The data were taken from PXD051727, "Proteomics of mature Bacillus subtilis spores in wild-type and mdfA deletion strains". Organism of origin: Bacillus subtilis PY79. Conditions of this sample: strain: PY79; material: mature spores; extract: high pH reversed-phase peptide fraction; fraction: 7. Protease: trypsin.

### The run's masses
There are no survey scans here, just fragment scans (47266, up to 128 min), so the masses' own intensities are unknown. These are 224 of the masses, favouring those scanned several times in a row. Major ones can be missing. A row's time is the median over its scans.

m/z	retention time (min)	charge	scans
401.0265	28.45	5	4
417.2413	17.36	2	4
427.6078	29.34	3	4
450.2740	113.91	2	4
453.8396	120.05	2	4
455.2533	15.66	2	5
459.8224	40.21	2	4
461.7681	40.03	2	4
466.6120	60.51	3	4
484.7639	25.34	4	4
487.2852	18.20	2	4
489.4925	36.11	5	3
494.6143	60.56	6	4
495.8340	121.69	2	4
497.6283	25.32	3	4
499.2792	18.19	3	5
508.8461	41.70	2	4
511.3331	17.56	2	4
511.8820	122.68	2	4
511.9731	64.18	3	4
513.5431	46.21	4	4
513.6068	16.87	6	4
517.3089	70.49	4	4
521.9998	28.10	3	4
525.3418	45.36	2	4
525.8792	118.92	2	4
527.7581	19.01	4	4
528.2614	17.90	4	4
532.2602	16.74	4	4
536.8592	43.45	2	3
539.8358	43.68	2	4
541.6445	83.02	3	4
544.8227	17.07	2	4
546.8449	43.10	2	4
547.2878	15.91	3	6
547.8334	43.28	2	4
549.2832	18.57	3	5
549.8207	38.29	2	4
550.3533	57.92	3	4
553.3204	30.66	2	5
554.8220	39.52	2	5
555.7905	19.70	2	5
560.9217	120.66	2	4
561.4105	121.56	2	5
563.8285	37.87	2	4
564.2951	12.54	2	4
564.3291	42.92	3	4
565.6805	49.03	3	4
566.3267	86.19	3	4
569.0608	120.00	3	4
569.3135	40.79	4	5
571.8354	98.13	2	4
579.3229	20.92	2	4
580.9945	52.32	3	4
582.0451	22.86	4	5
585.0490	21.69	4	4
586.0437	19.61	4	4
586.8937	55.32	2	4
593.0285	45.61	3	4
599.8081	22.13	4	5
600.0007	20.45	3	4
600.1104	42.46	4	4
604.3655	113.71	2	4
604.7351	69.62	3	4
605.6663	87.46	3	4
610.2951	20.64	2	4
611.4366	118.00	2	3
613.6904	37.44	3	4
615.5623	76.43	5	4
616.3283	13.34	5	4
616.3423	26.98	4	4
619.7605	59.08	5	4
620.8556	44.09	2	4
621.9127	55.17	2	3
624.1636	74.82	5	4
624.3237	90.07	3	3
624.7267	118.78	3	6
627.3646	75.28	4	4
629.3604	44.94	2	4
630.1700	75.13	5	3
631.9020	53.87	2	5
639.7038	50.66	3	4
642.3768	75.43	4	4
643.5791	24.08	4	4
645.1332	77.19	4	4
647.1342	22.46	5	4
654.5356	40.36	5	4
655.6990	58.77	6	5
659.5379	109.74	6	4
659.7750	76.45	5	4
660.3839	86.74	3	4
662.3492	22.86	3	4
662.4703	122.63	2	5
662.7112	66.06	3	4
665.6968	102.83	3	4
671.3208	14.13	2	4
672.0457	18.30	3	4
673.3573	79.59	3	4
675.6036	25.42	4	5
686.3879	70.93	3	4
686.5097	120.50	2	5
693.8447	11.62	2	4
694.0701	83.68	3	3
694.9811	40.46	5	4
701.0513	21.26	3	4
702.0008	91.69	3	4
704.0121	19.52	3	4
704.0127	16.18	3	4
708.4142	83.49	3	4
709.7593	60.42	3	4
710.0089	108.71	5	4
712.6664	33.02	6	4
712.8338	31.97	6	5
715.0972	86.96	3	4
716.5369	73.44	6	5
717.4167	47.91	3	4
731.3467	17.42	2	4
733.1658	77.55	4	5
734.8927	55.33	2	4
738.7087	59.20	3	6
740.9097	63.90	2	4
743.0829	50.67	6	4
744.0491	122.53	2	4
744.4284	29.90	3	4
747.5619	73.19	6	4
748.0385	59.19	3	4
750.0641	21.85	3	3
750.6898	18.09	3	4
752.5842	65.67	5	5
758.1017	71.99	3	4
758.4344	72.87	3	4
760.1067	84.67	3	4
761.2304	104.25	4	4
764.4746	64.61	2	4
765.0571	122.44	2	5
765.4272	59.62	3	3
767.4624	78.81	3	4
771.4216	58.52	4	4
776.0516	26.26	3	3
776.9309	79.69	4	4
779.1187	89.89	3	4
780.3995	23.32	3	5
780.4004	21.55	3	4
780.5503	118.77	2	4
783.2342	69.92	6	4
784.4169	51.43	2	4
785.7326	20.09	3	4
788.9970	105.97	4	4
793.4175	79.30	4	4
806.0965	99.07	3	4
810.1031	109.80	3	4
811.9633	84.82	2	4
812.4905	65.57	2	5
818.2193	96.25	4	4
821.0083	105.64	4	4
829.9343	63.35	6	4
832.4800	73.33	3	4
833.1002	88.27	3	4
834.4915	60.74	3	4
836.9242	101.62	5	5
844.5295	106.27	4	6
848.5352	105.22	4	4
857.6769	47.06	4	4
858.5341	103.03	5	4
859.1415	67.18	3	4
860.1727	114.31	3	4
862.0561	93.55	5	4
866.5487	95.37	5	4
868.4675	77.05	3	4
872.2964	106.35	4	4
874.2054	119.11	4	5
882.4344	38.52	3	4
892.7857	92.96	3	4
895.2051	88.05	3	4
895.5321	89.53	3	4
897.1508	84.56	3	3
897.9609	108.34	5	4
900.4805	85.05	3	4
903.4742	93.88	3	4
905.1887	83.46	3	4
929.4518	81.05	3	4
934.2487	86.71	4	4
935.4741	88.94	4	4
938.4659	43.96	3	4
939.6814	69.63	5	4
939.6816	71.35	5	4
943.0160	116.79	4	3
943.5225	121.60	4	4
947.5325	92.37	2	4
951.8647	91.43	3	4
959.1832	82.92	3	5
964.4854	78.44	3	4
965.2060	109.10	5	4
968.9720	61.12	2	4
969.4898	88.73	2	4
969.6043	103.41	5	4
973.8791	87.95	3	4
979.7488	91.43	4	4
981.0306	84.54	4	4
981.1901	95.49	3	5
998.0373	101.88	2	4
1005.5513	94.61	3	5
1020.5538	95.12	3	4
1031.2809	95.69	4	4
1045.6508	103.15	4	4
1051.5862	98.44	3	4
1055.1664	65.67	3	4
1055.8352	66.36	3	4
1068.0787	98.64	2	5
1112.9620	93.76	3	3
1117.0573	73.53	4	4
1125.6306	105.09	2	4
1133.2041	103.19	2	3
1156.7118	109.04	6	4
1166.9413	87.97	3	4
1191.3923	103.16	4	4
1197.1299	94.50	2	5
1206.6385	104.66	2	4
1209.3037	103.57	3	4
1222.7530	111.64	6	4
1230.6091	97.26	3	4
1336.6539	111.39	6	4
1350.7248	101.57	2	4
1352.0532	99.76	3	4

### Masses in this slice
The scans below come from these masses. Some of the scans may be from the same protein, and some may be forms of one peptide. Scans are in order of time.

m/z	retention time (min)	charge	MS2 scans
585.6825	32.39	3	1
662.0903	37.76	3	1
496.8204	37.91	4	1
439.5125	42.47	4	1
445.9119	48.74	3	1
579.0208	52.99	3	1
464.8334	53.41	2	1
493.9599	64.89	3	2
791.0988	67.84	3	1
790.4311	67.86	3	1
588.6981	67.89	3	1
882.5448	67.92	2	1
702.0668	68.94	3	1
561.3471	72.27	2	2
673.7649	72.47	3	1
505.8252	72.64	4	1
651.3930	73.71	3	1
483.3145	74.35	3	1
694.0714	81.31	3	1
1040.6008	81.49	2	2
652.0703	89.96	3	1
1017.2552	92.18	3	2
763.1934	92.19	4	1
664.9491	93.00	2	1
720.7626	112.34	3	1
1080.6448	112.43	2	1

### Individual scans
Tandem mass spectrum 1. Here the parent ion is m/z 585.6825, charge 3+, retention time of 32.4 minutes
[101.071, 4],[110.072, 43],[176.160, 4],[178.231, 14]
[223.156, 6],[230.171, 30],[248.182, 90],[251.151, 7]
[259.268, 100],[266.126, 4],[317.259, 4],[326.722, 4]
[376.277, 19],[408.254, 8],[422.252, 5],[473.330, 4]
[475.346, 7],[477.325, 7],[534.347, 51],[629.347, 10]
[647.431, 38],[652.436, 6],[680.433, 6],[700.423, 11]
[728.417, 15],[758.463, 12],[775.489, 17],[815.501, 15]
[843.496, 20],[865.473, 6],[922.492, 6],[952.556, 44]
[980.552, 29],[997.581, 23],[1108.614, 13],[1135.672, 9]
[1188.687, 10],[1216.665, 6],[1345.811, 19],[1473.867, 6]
Fragment matches:
376.277,y1 +K[+229.1629]
477.325,y2 +T
534.347,y3 +G
647.431,y4 +I
775.489,y5 +Q
1188.687,y8 +IYH
680.433,b4
843.496,b5 +Y
422.252,b5 2+
980.552,b6 +H
1108.614,b7 +Q
758.463,y5-NH3
652.436,a4
815.501,a5
952.556,a6
101.071,Imm-Q
110.072,Imm-H
230.171,whole tag
Ranking:
* [+229.1629]-HLSIYHQIGTK[+229.1629] [99%]

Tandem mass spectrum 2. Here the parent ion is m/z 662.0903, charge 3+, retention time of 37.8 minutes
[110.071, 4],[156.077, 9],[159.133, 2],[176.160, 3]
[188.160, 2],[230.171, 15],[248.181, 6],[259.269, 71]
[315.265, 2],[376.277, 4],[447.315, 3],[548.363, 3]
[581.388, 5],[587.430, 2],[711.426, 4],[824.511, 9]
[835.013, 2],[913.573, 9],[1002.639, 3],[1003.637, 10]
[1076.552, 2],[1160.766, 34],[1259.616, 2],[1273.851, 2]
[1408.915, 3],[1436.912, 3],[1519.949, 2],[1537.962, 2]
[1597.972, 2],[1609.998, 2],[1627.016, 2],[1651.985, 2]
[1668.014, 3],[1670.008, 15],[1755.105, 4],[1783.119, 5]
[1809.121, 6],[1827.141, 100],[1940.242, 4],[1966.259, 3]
Fragment matches:
376.277,y1 +K[+229.1629]
447.315,y2 +A
548.363,y3 +T
711.426,y4 +Y
824.511,y5 +I
587.430,b1 +[+229.1629]-K[+229.1629]
1160.766,b4 +K[+229.1629]TD
1273.851,b5 +I
1436.912,b6 +Y
1537.962,b7 +T
1519.949,b7-H2O
1408.915,a6
230.171,whole tag
Ranking:
* [+229.1629]-K[+229.1629]K[+229.1629]TDIYTAK[+229.1629] [99%]

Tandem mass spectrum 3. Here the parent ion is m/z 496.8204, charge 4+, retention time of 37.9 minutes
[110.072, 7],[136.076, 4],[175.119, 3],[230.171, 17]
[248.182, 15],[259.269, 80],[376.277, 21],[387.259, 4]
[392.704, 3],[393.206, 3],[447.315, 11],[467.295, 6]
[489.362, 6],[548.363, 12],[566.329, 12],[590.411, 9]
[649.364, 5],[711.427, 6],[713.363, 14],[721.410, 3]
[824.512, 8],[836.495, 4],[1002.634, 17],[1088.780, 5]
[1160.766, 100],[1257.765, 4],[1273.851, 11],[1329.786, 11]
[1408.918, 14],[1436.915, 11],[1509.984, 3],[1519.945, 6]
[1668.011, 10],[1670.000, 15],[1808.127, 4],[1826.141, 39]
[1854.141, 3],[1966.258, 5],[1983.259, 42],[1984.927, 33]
The same neutral mass as scan 2, in a different charge state and at about the same time. Recurring here: that scan's b4, b5, b6, y1, y2, y3, y4 and y5.
Fragment matches:
376.277,y1 +K[+229.1629]
447.315,y2 +A
548.363,y3 +T
711.427,y4 +Y
824.512,y5 +I
1160.766,b4
1273.851,b5 +I
1436.915,b6 +Y
1519.945,b7-H2O
1408.918,a6
136.076,Imm-Y
230.171,whole tag
Ranking:
* [+229.1629]-K[+229.1629]K[+229.1629]TDIYTAK[+229.1629] [99%]

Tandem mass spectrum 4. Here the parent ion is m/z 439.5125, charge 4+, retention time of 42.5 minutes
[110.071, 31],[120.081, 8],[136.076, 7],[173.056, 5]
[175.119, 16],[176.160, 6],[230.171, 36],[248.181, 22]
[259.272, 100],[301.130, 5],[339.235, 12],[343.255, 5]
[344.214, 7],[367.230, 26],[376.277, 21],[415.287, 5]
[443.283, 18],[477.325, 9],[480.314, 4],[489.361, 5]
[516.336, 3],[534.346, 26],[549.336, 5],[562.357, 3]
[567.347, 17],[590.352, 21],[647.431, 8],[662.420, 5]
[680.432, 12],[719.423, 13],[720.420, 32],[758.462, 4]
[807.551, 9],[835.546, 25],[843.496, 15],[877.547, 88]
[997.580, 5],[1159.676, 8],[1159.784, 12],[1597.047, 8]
Same neutral mass as scan 1, in a different charge state, but 10 min later. The peaks in common include scan 1's b4, b5, y1, y2, y3 and y4.
Fragment matches:
376.277,y1 +K[+229.1629]
477.325,y2 +T
534.346,y3 +G
647.431,y4 +I
367.230,b1 +[+229.1629]-H
480.314,b2 +L
567.347,b3 +S
680.432,b4 +I
843.496,b5 +Y
516.336,y3-H2O
758.462,y5-NH3
549.336,b3-H2O
662.420,b4-H2O
339.235,a1
110.071,Imm-H
136.076,Imm-Y
230.171,whole tag
Ranking:
* [+229.1629]-HLSIYHQIGTK[+229.1629] [99%]

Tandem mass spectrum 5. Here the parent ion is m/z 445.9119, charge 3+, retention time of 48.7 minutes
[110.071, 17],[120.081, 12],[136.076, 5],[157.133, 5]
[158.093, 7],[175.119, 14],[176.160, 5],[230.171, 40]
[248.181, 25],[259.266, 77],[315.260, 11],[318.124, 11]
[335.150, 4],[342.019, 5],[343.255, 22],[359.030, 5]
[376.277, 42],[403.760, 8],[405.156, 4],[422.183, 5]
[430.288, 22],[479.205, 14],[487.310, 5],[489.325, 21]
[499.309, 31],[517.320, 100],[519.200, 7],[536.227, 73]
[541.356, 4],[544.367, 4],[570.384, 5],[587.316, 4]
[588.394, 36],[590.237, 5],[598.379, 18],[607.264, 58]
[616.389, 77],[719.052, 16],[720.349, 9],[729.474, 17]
Fragment matches:
175.119,y1 +R
335.150,y2 +C[+57.0215]
422.183,y3 +S
479.205,y4 +G
536.227,y5 +G
607.264,y6 +A
720.349,y7 +L
343.255,b1 +[+229.1629]-I
430.288,b2 +S
517.320,b3 +S
616.389,b4 +V
729.474,b5 +L
158.093,y1-NH3
318.124,y2-NH3
405.156,y3-NH3
519.200,y5-NH3
590.237,y6-NH3
499.309,b3-H2O
598.379,b4-H2O
315.260,a1
489.325,a3
588.394,a4
230.171,whole tag
Ranking:
* [+229.1629]-ISSVLAGGSC[+57.0215]R [99%]

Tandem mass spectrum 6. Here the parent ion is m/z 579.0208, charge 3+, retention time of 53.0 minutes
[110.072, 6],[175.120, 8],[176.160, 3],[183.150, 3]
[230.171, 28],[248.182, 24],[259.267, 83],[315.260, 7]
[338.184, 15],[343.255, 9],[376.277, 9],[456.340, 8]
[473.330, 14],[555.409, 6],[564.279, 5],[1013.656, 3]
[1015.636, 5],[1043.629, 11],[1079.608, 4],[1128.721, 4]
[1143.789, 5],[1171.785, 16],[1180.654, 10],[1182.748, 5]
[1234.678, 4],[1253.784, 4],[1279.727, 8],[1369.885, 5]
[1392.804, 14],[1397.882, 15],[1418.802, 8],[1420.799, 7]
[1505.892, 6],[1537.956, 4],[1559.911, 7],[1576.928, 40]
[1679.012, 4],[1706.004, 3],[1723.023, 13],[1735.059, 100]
Fragment matches:
175.120,y1 +R
338.184,y2 +Y
564.279,y4 +PE
1079.608,y7 +SAK[+229.1629]
1180.654,y8 +T
1279.727,y9 +V
1392.804,y10 +L
343.255,b1 +[+229.1629]-L
456.340,b2 +L
555.409,b3 +V
1171.785,b7
1397.882,b9 +PE
315.260,a1
1143.789,a7
1369.885,a9
1735.059,precursor
230.171,whole tag
Ranking:
* [+229.1629]-LLVTSAK[+229.1629]PEYR [99%]

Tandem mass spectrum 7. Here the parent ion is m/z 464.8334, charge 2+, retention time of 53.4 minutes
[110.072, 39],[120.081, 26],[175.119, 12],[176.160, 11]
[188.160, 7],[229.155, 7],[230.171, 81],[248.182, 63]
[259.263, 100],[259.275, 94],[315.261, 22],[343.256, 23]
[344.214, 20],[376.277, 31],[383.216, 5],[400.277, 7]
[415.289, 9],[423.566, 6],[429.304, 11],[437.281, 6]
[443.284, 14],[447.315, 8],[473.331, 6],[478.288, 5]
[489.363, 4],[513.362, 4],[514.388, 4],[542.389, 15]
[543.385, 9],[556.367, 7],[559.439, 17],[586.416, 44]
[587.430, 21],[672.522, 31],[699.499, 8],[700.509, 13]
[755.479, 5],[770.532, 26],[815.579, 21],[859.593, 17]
Fragment matches: none
Ranking: no peptide assigned

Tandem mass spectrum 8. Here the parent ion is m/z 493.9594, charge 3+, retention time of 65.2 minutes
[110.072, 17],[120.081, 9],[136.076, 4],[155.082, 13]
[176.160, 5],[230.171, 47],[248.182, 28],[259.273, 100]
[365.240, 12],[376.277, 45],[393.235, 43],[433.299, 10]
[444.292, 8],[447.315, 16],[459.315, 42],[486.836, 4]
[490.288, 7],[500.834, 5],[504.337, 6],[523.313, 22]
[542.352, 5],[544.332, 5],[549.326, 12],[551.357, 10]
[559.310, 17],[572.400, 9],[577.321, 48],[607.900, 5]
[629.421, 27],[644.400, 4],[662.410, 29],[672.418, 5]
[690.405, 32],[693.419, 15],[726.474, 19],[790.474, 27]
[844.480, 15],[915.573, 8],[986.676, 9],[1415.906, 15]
Fragment matches:
376.277,y1 +K[+229.1629]
523.313,y2 +M[+15.9949]
693.419,y4 +GI
790.474,y5 +P
393.235,b1 +[+229.1629]-Y
490.288,b2 +P
577.321,b3 +S
690.405,b4 +L
844.480,b6 +PG
459.315,y2-CH4SO
572.400,y3-CH4SO
629.421,y4-CH4SO
726.474,y5-CH4SO
559.310,b3-H2O
365.240,a1
549.326,a3
662.410,a4
155.082,int. PG
136.076,Imm-Y
230.171,whole tag
Ranking:
* [+229.1629]-YPSLPGIM[+15.9949]K[+229.1629] [99%]

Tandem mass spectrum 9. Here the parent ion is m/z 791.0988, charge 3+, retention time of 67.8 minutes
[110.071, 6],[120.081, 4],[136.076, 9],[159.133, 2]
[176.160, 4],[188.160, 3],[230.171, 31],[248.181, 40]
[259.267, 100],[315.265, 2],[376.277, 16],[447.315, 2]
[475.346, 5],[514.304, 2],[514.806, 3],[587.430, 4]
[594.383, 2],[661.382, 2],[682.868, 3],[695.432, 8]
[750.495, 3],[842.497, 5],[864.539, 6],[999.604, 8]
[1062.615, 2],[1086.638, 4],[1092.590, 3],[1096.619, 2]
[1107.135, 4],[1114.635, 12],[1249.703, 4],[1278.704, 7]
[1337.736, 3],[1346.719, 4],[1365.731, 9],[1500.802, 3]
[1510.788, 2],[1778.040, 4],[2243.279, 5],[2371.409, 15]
Fragment matches:
376.277,y1 +K[+229.1629]
475.346,y2 +V
695.432,y4 +GY
842.497,y5 +F
1092.590,y7 +SY
587.430,b1 +[+229.1629]-K[+229.1629]
750.495,b2 +Y
864.539,b3 +N
514.304,b4 2+ +Y
1114.635,b5 +S
682.868,b7 2+ +YS
1096.619,b5-H2O
1346.719,b7-H2O
1086.638,a5
120.081,Imm-F
136.076,Imm-Y
230.171,whole tag
514.806,b4 2+ isotope
Ranking:
* [+229.1629]-K[+229.1629]YNYSYSYFGYVK[+229.1629] with an M+2 precursor [99%]

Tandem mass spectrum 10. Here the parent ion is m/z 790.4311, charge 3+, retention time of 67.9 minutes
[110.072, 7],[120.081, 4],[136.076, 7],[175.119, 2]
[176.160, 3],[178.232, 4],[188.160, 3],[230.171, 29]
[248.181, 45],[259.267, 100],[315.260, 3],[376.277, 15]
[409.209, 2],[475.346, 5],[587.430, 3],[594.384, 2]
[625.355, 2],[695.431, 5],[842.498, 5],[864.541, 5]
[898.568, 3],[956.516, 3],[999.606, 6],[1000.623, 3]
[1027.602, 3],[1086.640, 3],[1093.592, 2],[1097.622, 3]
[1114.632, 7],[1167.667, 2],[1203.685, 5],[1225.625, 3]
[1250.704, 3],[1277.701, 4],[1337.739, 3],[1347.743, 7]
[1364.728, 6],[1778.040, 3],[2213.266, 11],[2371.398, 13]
Fragment matches:
376.277,y1 +K[+229.1629]
475.346,y2 +V
695.431,y4 +GY
842.498,y5 +F
587.430,b1 +[+229.1629]-K[+229.1629]
864.541,b3 +YN
1027.602,b4 +Y
1114.632,b5 +S
1277.701,b6 +Y
1364.728,b7 +S
999.606,a4
1086.640,a5
120.081,Imm-F
136.076,Imm-Y
230.171,whole tag
Ranking:
* [+229.1629]-K[+229.1629]YNYSYSYFGYVK[+229.1629] [99%]

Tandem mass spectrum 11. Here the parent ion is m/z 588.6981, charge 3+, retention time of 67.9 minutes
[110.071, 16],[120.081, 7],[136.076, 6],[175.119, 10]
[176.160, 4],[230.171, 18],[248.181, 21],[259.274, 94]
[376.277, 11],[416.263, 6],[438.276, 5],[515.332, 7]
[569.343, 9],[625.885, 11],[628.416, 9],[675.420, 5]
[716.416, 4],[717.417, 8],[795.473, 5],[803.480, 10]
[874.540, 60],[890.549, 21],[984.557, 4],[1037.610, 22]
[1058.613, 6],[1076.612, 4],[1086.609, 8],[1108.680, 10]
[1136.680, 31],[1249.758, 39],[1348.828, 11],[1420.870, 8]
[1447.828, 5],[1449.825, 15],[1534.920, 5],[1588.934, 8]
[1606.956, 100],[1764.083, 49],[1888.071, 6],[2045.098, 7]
Fragment matches:
175.119,y1 +R
416.263,y4 +AIG
515.332,y5 +V
628.416,y6 +L
890.549,y8 +YV
1076.612,y10 +AD
874.540,b4
1037.610,b5 +Y
1136.680,b6 +V
1249.758,b7 +L
1348.828,b8 +V
1108.680,a6
1764.083,precursor
136.076,Imm-Y
230.171,whole tag
Ranking:
* [+229.1629]-TK[+229.1629]ADYVLVAIGR [99%]

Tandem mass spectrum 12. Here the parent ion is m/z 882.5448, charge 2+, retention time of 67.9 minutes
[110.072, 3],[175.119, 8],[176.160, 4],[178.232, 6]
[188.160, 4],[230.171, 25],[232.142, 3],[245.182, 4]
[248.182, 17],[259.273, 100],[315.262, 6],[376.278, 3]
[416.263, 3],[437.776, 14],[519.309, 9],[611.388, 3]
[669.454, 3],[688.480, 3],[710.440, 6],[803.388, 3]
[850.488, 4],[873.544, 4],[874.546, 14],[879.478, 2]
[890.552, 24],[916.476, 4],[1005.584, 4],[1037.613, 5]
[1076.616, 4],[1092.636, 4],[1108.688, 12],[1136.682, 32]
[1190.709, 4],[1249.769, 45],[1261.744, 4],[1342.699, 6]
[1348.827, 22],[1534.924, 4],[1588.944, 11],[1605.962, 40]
The same neutral mass as scan 11, in a different charge state and at about the same time. The peaks in common include scan 11's b5, b6, b7, b8, y1, y4, y8 and y10.
Fragment matches:
175.119,y1 +R
232.142,y2 +G
416.263,y4 +AI
890.552,y8
1005.584,y9 +D
1076.616,y10 +A
688.480,b2 +[+229.1629]-TK[+229.1629]
874.546,b4 +AD
1037.613,b5 +Y
1136.682,b6 +V
1249.769,b7 +L
1348.827,b8 +V
710.440,b9 2+ +A
611.388,y6-NH3
1108.688,a6
873.544,precursor-H2O 2+
230.171,whole tag
Ranking:
* [+229.1629]-TK[+229.1629]ADYVLVAIGR [99%]

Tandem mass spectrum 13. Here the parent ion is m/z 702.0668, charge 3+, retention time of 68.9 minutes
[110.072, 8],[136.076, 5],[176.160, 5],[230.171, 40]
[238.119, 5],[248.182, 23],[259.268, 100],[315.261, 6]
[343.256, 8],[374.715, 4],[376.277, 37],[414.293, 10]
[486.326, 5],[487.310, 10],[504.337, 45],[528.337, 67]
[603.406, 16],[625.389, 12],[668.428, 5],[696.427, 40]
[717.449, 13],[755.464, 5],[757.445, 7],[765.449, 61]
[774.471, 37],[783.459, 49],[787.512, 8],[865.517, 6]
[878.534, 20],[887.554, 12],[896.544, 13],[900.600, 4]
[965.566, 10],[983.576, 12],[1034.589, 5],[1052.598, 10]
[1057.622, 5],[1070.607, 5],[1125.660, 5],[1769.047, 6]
Fragment matches: none
Ranking: no confident match

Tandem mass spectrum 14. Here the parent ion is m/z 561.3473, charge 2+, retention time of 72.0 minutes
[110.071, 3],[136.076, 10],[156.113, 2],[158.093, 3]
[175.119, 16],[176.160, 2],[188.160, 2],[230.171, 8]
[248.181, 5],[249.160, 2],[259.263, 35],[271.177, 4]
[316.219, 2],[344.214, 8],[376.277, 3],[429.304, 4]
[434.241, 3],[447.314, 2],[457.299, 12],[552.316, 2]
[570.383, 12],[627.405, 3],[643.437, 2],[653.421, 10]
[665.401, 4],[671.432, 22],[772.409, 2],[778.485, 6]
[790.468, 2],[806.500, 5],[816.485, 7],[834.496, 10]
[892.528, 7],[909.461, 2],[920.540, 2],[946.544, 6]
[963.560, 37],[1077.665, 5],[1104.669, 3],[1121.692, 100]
Fragment matches:
175.119,y1 +R
552.316,y4 +TYL
665.401,y5 +L
778.485,y6 +L
344.214,b1 +[+229.1629]-N
457.299,b2 +L
570.383,b3 +L
671.432,b4 +T
834.496,b5 +Y
158.093,y1-NH3
271.177,y2-NH3
434.241,y3-NH3
653.421,b4-H2O
816.485,b5-H2O
316.219,a1
429.304,a2
643.437,a4
806.500,a5
1121.692,precursor
136.076,Imm-Y
230.171,whole tag
Ranking:
* [+229.1629]-NLLTYLR [99%]

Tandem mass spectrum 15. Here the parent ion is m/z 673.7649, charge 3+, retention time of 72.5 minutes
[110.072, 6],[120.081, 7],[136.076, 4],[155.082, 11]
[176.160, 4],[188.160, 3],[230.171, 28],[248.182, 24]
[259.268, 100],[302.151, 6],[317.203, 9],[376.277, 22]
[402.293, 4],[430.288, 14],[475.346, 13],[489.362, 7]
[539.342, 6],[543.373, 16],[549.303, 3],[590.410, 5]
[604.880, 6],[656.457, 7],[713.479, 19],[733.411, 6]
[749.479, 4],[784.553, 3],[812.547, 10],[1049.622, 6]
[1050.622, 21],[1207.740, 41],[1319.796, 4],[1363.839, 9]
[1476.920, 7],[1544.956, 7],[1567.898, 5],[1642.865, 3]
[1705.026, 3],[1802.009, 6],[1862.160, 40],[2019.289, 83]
Fragment matches:
376.277,y1 +K[+229.1629]
475.346,y2 +V
1207.740,y6
1363.839,y8 +GV
1476.920,y9 +I
317.203,b1 +[+229.1629]-S
430.288,b2 +I
543.373,b3 +I
656.457,b4 +I
713.479,b5 +G
812.547,b6 +V
1544.956,b10
402.293,a2
784.553,a6
2019.289,precursor
733.411,int. PYK[+229.1629]D
136.076,Imm-Y
230.171,whole tag
Ranking:
* [+229.1629]-SIIIGVPYK[+229.1629]DVK[+229.1629] [99%]

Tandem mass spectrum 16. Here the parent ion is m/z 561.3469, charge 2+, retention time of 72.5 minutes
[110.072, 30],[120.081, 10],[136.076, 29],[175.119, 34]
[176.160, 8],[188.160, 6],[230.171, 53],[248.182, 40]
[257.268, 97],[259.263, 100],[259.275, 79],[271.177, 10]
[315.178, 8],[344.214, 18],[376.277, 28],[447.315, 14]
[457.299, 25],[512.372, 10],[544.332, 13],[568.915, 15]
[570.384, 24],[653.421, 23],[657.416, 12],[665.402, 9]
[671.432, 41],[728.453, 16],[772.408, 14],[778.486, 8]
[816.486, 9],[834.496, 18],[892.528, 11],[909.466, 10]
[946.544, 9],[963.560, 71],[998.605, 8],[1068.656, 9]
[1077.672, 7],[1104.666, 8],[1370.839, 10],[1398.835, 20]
Same precursor as scan 14. The peaks in common include scan 14's b1, b2, b3, b4, b5, y1, y5 and y6.
Fragment matches:
175.119,y1 +R
665.402,y5
778.486,y6 +L
344.214,b1 +[+229.1629]-N
457.299,b2 +L
570.384,b3 +L
671.432,b4 +T
834.496,b5 +Y
271.177,y2-NH3
653.421,b4-H2O
816.486,b5-H2O
136.076,Imm-Y
230.171,whole tag
Ranking:
* [+229.1629]-NLLTYLR [99%]

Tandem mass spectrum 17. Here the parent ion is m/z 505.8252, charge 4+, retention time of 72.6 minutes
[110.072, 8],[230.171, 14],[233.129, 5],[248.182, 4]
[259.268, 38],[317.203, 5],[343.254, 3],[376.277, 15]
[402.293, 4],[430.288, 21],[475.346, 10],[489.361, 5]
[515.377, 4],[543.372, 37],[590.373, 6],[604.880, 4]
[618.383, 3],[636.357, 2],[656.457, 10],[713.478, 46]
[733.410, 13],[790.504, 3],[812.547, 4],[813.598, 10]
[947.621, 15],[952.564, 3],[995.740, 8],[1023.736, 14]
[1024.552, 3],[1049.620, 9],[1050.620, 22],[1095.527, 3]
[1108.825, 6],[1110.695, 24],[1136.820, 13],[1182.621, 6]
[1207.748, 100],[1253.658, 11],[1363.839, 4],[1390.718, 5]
Fragment matches:
376.277,y1 +K[+229.1629]
475.346,y2 +V
590.373,y3 +D
1110.695,y5 +YK[+229.1629]
1207.748,y6 +P
1363.839,y8 +GV
317.203,b1 +[+229.1629]-S
430.288,b2 +I
543.372,b3 +I
656.457,b4 +I
713.478,b5 +G
812.547,b6 +V
402.293,a2
515.377,a3
618.383,int. PYK[+229.1629]
636.357,int. YK[+229.1629]D
733.410,int. PYK[+229.1629]D
230.171,whole tag
Ranking:
* [+229.1629]-SIIIGVPYK[+229.1629]DVK[+229.1629] with an M+1 precursor [99%]

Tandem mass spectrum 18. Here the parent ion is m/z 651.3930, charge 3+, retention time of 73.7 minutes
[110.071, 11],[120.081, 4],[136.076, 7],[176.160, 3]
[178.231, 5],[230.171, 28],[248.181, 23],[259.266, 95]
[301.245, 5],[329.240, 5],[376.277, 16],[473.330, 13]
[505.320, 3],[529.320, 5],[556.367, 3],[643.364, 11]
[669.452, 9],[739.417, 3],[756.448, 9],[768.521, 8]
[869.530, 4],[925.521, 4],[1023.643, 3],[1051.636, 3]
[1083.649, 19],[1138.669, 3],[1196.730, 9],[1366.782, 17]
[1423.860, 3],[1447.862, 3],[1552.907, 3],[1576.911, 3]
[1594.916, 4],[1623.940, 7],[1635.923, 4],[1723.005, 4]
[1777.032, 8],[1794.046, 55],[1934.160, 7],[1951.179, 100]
Fragment matches:
376.277,y1 +K[+229.1629]
473.330,y2 +P
1051.636,b5
1138.669,b6 +S
1366.782,b8 +ID
1576.911,b10 +IP
1023.643,a5
120.081,Imm-F
136.076,Imm-Y
230.171,whole tag
Ranking:
* [+229.1629]-K[+229.1629]YPGFSIDIPK[+229.1629] [75%]

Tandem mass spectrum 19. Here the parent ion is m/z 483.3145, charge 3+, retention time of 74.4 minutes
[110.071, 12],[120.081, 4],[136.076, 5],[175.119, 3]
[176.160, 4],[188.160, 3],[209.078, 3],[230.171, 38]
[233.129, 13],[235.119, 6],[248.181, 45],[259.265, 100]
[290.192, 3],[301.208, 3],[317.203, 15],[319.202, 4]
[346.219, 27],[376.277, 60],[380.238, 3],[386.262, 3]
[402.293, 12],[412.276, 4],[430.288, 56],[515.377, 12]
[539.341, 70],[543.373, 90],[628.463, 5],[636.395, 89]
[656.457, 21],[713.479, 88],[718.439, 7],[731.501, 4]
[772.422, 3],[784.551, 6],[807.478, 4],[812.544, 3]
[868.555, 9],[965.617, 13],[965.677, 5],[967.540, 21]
Compared with scan 15, the neutral mass is about 571.35 Da lighter. Shared peaks include scan 15's b1, b2, b3, b4, b5, b6 and y1. Shifted by that mass: that scan's y6 to 636.395 (y3 here).
Fragment matches:
376.277,y1 +K[+229.1629]
539.341,y2 +Y
636.395,y3 +P
317.203,b1 +[+229.1629]-S
430.288,b2 +I
543.373,b3 +I
656.457,b4 +I
713.479,b5 +G
812.544,b6 +V
718.439,y4-NH3
412.276,b2-H2O
402.293,a2
515.377,a3
628.463,a4
784.551,a6
136.076,Imm-Y
230.171,whole tag
Ranking:
* [+229.1629]-SIIIGVPYK[+229.1629] [99%]

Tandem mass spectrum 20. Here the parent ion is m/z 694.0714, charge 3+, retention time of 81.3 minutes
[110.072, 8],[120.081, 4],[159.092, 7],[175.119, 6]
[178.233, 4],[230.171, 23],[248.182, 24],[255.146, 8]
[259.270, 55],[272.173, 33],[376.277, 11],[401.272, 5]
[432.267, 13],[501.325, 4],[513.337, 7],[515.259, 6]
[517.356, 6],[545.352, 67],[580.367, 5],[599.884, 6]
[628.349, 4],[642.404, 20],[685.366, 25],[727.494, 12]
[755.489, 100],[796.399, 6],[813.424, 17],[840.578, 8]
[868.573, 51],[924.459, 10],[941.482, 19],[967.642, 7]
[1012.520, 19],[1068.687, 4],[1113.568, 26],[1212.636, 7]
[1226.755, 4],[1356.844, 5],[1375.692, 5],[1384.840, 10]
Fragment matches:
175.119,y1 +R
272.173,y2 +P
515.259,y4 +NE
628.349,y5 +L
685.366,y6 +G
813.424,y7 +Q
941.482,y8 +Q
1012.520,y9 +A
1113.568,y10 +T
1212.636,y11 +V
432.267,b2 +[+229.1629]-TT
545.352,b3 +L
642.404,b4 +P
755.489,b5 +L
868.573,b6 +L
967.642,b7 +V
1068.687,b8 +T
255.146,y2-NH3
796.399,y7-NH3
924.459,y8-NH3
517.356,a3
727.494,a5
840.578,a6
230.171,whole tag
Ranking:
* [+229.1629]-TTLPLLVTAQQGLNEPR [99%]

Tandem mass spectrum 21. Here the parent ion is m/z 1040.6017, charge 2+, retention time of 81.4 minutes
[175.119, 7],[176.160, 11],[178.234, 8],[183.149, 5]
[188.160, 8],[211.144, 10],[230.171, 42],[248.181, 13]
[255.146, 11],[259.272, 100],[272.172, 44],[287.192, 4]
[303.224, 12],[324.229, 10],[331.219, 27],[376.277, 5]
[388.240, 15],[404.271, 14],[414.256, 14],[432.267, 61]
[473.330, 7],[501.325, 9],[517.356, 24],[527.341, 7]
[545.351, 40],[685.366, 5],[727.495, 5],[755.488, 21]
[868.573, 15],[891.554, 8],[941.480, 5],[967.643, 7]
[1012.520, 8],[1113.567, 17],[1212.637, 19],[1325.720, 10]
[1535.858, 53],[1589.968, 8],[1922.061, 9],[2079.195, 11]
Same neutral mass as scan 20, at another charge and at about the same time. The peaks in common include scan 20's b7, y1, y2, y6, y8, y9, y10 and y11.
Fragment matches:
175.119,y1 +R
272.172,y2 +P
685.366,y6
941.480,y8 +QQ
1012.520,y9 +A
1113.567,y10 +T
1212.637,y11 +V
1325.720,y12 +L
1535.858,y14 +PL
331.219,b1 +[+229.1629]-T
432.267,b2 +T
545.351,b3 +L
755.488,b5 +PL
868.573,b6 +L
967.643,b7 +V
255.146,y2-NH3
414.256,b2-H2O
527.341,b3-H2O
303.224,a1
404.271,a2
517.356,a3
727.495,a5
183.149,int. LP-CO
211.144,int. LP
324.229,int. LPL
230.171,whole tag
Ranking:
* [+229.1629]-TTLPLLVTAQQGLNEPR [99%]

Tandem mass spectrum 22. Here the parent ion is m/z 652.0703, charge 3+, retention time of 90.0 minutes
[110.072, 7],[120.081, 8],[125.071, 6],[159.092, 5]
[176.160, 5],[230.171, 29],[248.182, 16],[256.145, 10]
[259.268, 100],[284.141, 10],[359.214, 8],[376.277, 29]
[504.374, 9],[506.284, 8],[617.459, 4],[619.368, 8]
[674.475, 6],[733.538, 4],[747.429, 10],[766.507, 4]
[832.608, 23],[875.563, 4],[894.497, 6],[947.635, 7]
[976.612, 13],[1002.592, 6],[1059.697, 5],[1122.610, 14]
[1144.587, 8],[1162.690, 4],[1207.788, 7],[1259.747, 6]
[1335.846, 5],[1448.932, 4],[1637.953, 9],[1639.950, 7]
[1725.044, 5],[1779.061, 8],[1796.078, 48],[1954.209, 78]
Fragment matches:
376.277,y1 +K[+229.1629]
733.538,y2 +K[+229.1629]
832.608,y3 +V
947.635,y4 +D
1207.788,y6 +FL
1335.846,y7 +Q
1448.932,y8 +L
359.214,b1 +[+229.1629]-E
506.284,b2 +F
619.368,b3 +L
747.429,b4 +Q
894.497,b5 +F
1122.610,b7 +LD
1954.209,precursor
120.081,Imm-F
230.171,whole tag
Ranking:
* [+229.1629]-EFLQFLDVK[+229.1629]K[+229.1629] [99%]

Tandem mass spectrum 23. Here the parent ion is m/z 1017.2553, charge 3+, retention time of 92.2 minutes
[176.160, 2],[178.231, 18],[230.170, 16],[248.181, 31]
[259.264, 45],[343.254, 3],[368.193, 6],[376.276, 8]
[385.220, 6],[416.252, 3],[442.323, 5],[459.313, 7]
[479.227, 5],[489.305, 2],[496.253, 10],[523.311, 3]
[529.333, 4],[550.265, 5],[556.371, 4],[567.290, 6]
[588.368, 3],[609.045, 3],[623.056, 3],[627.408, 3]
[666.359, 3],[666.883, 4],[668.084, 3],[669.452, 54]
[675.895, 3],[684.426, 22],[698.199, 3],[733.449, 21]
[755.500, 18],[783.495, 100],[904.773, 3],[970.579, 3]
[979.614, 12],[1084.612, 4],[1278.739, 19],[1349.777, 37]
Fragment matches:
376.276,y1 +K[+229.1629]
523.311,y2 +M[+15.9949]
733.449,y4 +PI
343.254,b1 +[+229.1629]-L
442.323,b2 +V
556.371,b3 +N
627.408,b4 +A
684.426,b5 +G
783.495,b6 +V
979.614,b8 +PV
1278.739,b11 +GNQ
1349.777,b12 +A
459.313,y2-CH4SO
669.452,y4-CH4SO
970.579,y7-CH4SO
755.500,a6
368.193,int. PVGN
496.253,int. PVGNQ
567.290,int. PVGNQA
230.170,whole tag
Ranking:
* [+229.1629]-LVNAGVPVGNQAVVLAGINDSVPIM[+15.9949]K[+229.1629] [90%]

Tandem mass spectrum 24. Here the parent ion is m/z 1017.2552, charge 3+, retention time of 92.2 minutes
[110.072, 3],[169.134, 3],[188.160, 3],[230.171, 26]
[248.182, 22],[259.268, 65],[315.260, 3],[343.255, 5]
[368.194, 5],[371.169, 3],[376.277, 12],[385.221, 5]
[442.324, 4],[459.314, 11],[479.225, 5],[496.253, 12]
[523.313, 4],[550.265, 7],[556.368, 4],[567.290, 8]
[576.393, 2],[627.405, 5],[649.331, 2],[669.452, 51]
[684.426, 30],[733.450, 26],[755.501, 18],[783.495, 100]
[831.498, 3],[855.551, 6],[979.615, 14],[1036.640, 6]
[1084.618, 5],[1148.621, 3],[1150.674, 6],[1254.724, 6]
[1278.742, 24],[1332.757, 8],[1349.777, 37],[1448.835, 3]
The same precursor as scan 23 and at about the same time. Recurring here: that scan's b5, b6, b8, b11, b12, y1, y2 and y4.
Fragment matches:
376.277,y1 +K[+229.1629]
523.313,y2 +M[+15.9949]
733.450,y4 +PI
1148.621,y8
343.255,b1 +[+229.1629]-L
442.324,b2 +V
556.368,b3 +N
627.405,b4 +A
684.426,b5 +G
783.495,b6 +V
979.615,b8 +PV
1036.640,b9 +G
1150.674,b10 +N
1278.742,b11 +Q
1349.777,b12 +A
1448.835,b13 +V
459.314,y2-CH4SO
669.452,y4-CH4SO
855.551,y6-CH4SO
1084.618,y8-CH4SO
1254.724,y10-CH4SO
1332.757,b12-NH3
315.260,a1
755.501,a6
368.194,int. PVGN
371.169,int. GNQA
496.253,int. PVGNQ
567.290,int. PVGNQA
230.171,whole tag
Ranking:
* [+229.1629]-LVNAGVPVGNQAVVLAGINDSVPIM[+15.9949]K[+229.1629] [99%]

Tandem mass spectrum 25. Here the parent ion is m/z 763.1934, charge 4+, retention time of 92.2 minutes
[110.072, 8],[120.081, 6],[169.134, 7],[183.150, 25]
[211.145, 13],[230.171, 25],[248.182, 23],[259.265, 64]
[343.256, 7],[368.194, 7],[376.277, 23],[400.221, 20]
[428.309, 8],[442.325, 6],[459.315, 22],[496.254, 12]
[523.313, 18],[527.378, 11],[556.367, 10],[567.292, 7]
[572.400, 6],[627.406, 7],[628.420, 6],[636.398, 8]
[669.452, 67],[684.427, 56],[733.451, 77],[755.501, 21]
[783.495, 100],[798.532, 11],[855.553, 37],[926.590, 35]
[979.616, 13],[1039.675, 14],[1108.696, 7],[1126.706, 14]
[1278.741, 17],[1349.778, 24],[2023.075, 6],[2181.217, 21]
The same neutral mass as scan 23, in a different charge state and at about the same time. Recurring here: scan 23's b5, b6, b8, b11, b12, y1, y2 and y4.
Fragment matches:
376.277,y1 +K[+229.1629]
523.313,y2 +M[+15.9949]
636.398,y3 +I
733.451,y4 +P
343.256,b1 +[+229.1629]-L
442.325,b2 +V
556.367,b3 +N
627.406,b4 +A
684.427,b5 +G
783.495,b6 +V
979.616,b8 +PV
1278.741,b11 +GNQ
1349.778,b12 +A
459.315,y2-CH4SO
572.400,y3-CH4SO
669.452,y4-CH4SO
855.553,y6-CH4SO
755.501,a6
183.150,int. PI-CO
211.145,int. PI
368.194,int. PVGN
496.254,int. PVGNQ
567.292,int. PVGNQA
230.171,whole tag
Ranking:
* [+229.1629]-LVNAGVPVGNQAVVLAGINDSVPIM[+15.9949]K[+229.1629] [99%]

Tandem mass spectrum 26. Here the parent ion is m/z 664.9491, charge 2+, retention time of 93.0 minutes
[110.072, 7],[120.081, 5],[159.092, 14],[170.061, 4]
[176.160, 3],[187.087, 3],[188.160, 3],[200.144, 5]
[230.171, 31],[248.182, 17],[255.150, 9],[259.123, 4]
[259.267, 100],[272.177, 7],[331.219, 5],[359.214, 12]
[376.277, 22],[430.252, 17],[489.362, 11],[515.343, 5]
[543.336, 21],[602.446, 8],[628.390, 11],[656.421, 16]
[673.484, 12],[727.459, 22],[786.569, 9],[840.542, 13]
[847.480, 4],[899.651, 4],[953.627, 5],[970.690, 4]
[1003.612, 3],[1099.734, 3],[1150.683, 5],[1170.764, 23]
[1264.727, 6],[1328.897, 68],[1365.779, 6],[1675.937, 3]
Fragment matches:
376.277,y1 +K[+229.1629]
489.362,y2 +L
602.446,y3 +L
673.484,y4 +A
786.569,y5 +L
899.651,y6 +L
970.690,y7 +A
359.214,b1 +[+229.1629]-E
430.252,b2 +A
543.336,b3 +L
656.421,b4 +L
727.459,b5 +A
840.542,b6 +L
953.627,b7 +L
331.219,a1
515.343,a3
1328.897,precursor
230.171,whole tag
Ranking:
* [+229.1629]-EALLALLK[+229.1629] [99%]

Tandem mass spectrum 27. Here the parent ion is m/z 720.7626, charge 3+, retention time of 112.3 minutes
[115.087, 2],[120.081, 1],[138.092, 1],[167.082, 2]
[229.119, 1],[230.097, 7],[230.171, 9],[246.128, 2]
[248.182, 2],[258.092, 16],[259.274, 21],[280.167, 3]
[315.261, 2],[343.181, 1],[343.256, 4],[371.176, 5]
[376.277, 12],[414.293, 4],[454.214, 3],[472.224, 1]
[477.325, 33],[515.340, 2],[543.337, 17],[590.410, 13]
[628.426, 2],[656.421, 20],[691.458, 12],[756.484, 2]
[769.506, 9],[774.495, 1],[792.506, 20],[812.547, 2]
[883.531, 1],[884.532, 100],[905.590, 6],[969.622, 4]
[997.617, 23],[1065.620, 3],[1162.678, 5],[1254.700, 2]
Fragment matches:
376.277,y1 +K[+229.1629]
477.325,y2 +T
590.410,y3 +I
691.458,y4 +T
792.506,y5 +T
905.590,y6 +I
1065.620,y7 +C[+57.0215]
1162.678,y8 +P
343.256,b1 +[+229.1629]-L
414.293,b2 +A
543.337,b3 +E
656.421,b4 +L
769.506,b5 +L
884.532,b6 +D
997.617,b7 +I
1254.700,b9 +PC[+57.0215]
774.495,y5-H2O
315.261,a1
515.340,a3
628.426,a4
969.622,a7
229.119,int. LD
230.097,int. PC[+57.0215]-CO
258.092,int. PC[+57.0215]
371.176,int. IPC[+57.0215]
472.224,int. PC[+57.0215]IT
230.171,whole tag
Ranking:
* [+229.1629]-LAELLDIPC[+57.0215]ITTITK[+229.1629] with an M+1 precursor [99%]

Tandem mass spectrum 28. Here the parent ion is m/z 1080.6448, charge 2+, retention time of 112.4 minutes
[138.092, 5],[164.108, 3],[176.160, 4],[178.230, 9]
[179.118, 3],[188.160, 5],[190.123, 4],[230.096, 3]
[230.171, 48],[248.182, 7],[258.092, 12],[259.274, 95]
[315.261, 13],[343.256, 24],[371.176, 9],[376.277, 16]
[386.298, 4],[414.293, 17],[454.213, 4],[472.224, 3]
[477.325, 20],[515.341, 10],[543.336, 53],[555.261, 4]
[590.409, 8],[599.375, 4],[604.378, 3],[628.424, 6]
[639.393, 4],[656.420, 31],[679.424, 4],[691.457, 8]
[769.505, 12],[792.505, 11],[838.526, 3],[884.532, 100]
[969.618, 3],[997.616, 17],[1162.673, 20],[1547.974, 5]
Fragment matches:
376.277,y1 +K[+229.1629]
477.325,y2 +T
590.409,y3 +I
691.457,y4 +T
792.505,y5 +T
1162.673,y8 +PC[+57.0215]I
343.256,b1 +[+229.1629]-L
414.293,b2 +A
543.336,b3 +E
656.420,b4 +L
769.505,b5 +L
884.532,b6 +D
997.616,b7 +I
315.261,a1
386.298,a2
515.341,a3
628.424,a4
969.618,a7
230.096,int. PC[+57.0215]-CO
258.092,int. PC[+57.0215]
371.176,int. IPC[+57.0215]
472.224,int. PC[+57.0215]IT
230.171,whole tag
Ranking:
* [+229.1629]-LAELLDIPC[+57.0215]ITTITK[+229.1629] with an M+1 precursor [99%]

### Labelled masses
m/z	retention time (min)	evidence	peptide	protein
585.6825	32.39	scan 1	[+229.1629]-HLSIYHQIGTK[+229.1629]	yjcH
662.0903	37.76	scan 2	[+229.1629]-K[+229.1629]K[+229.1629]TDIYTAK[+229.1629]	yvcA
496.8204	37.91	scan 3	[+229.1629]-K[+229.1629]K[+229.1629]TDIYTAK[+229.1629]	yvcA
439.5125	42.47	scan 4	[+229.1629]-HLSIYHQIGTK[+229.1629]	yjcH
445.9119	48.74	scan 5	[+229.1629]-ISSVLAGGSC[+57.0215]R	KRT16 of Homo sapiens (or a close relative), a contaminant
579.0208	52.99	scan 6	[+229.1629]-LLVTSAK[+229.1629]PEYR	ggaB
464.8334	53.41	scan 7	unlabelled	-
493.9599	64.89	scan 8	[+229.1629]-YPSLPGIM[+15.9949]K[+229.1629]	etfB
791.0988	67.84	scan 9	[+229.1629]-K[+229.1629]YNYSYSYFGYVK[+229.1629] with an M+2 precursor	yvcA
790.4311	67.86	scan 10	[+229.1629]-K[+229.1629]YNYSYSYFGYVK[+229.1629]	yvcA
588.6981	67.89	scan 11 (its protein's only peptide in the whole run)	[+229.1629]-TK[+229.1629]ADYVLVAIGR	acoL (rests on one peptide)
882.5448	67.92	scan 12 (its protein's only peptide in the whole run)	[+229.1629]-TK[+229.1629]ADYVLVAIGR	acoL (rests on one peptide)
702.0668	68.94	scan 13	unlabelled	-
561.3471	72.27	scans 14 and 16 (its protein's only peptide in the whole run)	[+229.1629]-NLLTYLR	rpsO (rests on one peptide)
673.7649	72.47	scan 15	[+229.1629]-SIIIGVPYK[+229.1629]DVK[+229.1629]	yjcH
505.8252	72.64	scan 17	[+229.1629]-SIIIGVPYK[+229.1629]DVK[+229.1629] with an M+1 precursor	yjcH
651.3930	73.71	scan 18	[+229.1629]-K[+229.1629]YPGFSIDIPK[+229.1629] (uncertain)	ggaB, if the peptide is right
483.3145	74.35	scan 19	[+229.1629]-SIIIGVPYK[+229.1629]	yjcH
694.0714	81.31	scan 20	[+229.1629]-TTLPLLVTAQQGLNEPR	etfB
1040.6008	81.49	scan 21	[+229.1629]-TTLPLLVTAQQGLNEPR	etfB
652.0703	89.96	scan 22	[+229.1629]-EFLQFLDVK[+229.1629]K[+229.1629]	yxbF
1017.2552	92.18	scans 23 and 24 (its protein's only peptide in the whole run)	[+229.1629]-LVNAGVPVGNQAVVLAGINDSVPIM[+15.9949]K[+229.1629]	kamA (rests on one peptide)
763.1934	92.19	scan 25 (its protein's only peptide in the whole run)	[+229.1629]-LVNAGVPVGNQAVVLAGINDSVPIM[+15.9949]K[+229.1629]	kamA (rests on one peptide)
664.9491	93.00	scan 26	[+229.1629]-EALLALLK[+229.1629]	yxbF
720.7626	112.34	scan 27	[+229.1629]-LAELLDIPC[+57.0215]ITTITK[+229.1629] with an M+1 precursor	etfB
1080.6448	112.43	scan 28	[+229.1629]-LAELLDIPC[+57.0215]ITTITK[+229.1629] with an M+1 precursor	etfB

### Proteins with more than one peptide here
- Scans 1, 4, 15, 17 and 19: 3 peptides of Uncharacterized protein YjcH (yjcH, O31630). These scans cover residues 71-82 and 172-182 of its 240 residues.
- Scans 2, 3, 9 and 10: 2 peptides of Putative lipoprotein YvcA (yvcA, O06965). These scans cover residues 159-167 and 178-190 of its 241 residues.
- Scans 8, 20, 21, 27 and 28: 3 peptides of Electron transfer flavoprotein subunit beta (etfB, P94550). These scans cover residues 131-145 and 168-193 of its 257 residues.
- Scans 22 and 26: 2 peptides of Uncharacterized HTH-type transcriptional regulator YxbF (yxbF, P46330). These scans cover residues 11-18 and 365-374 of its 380 residues.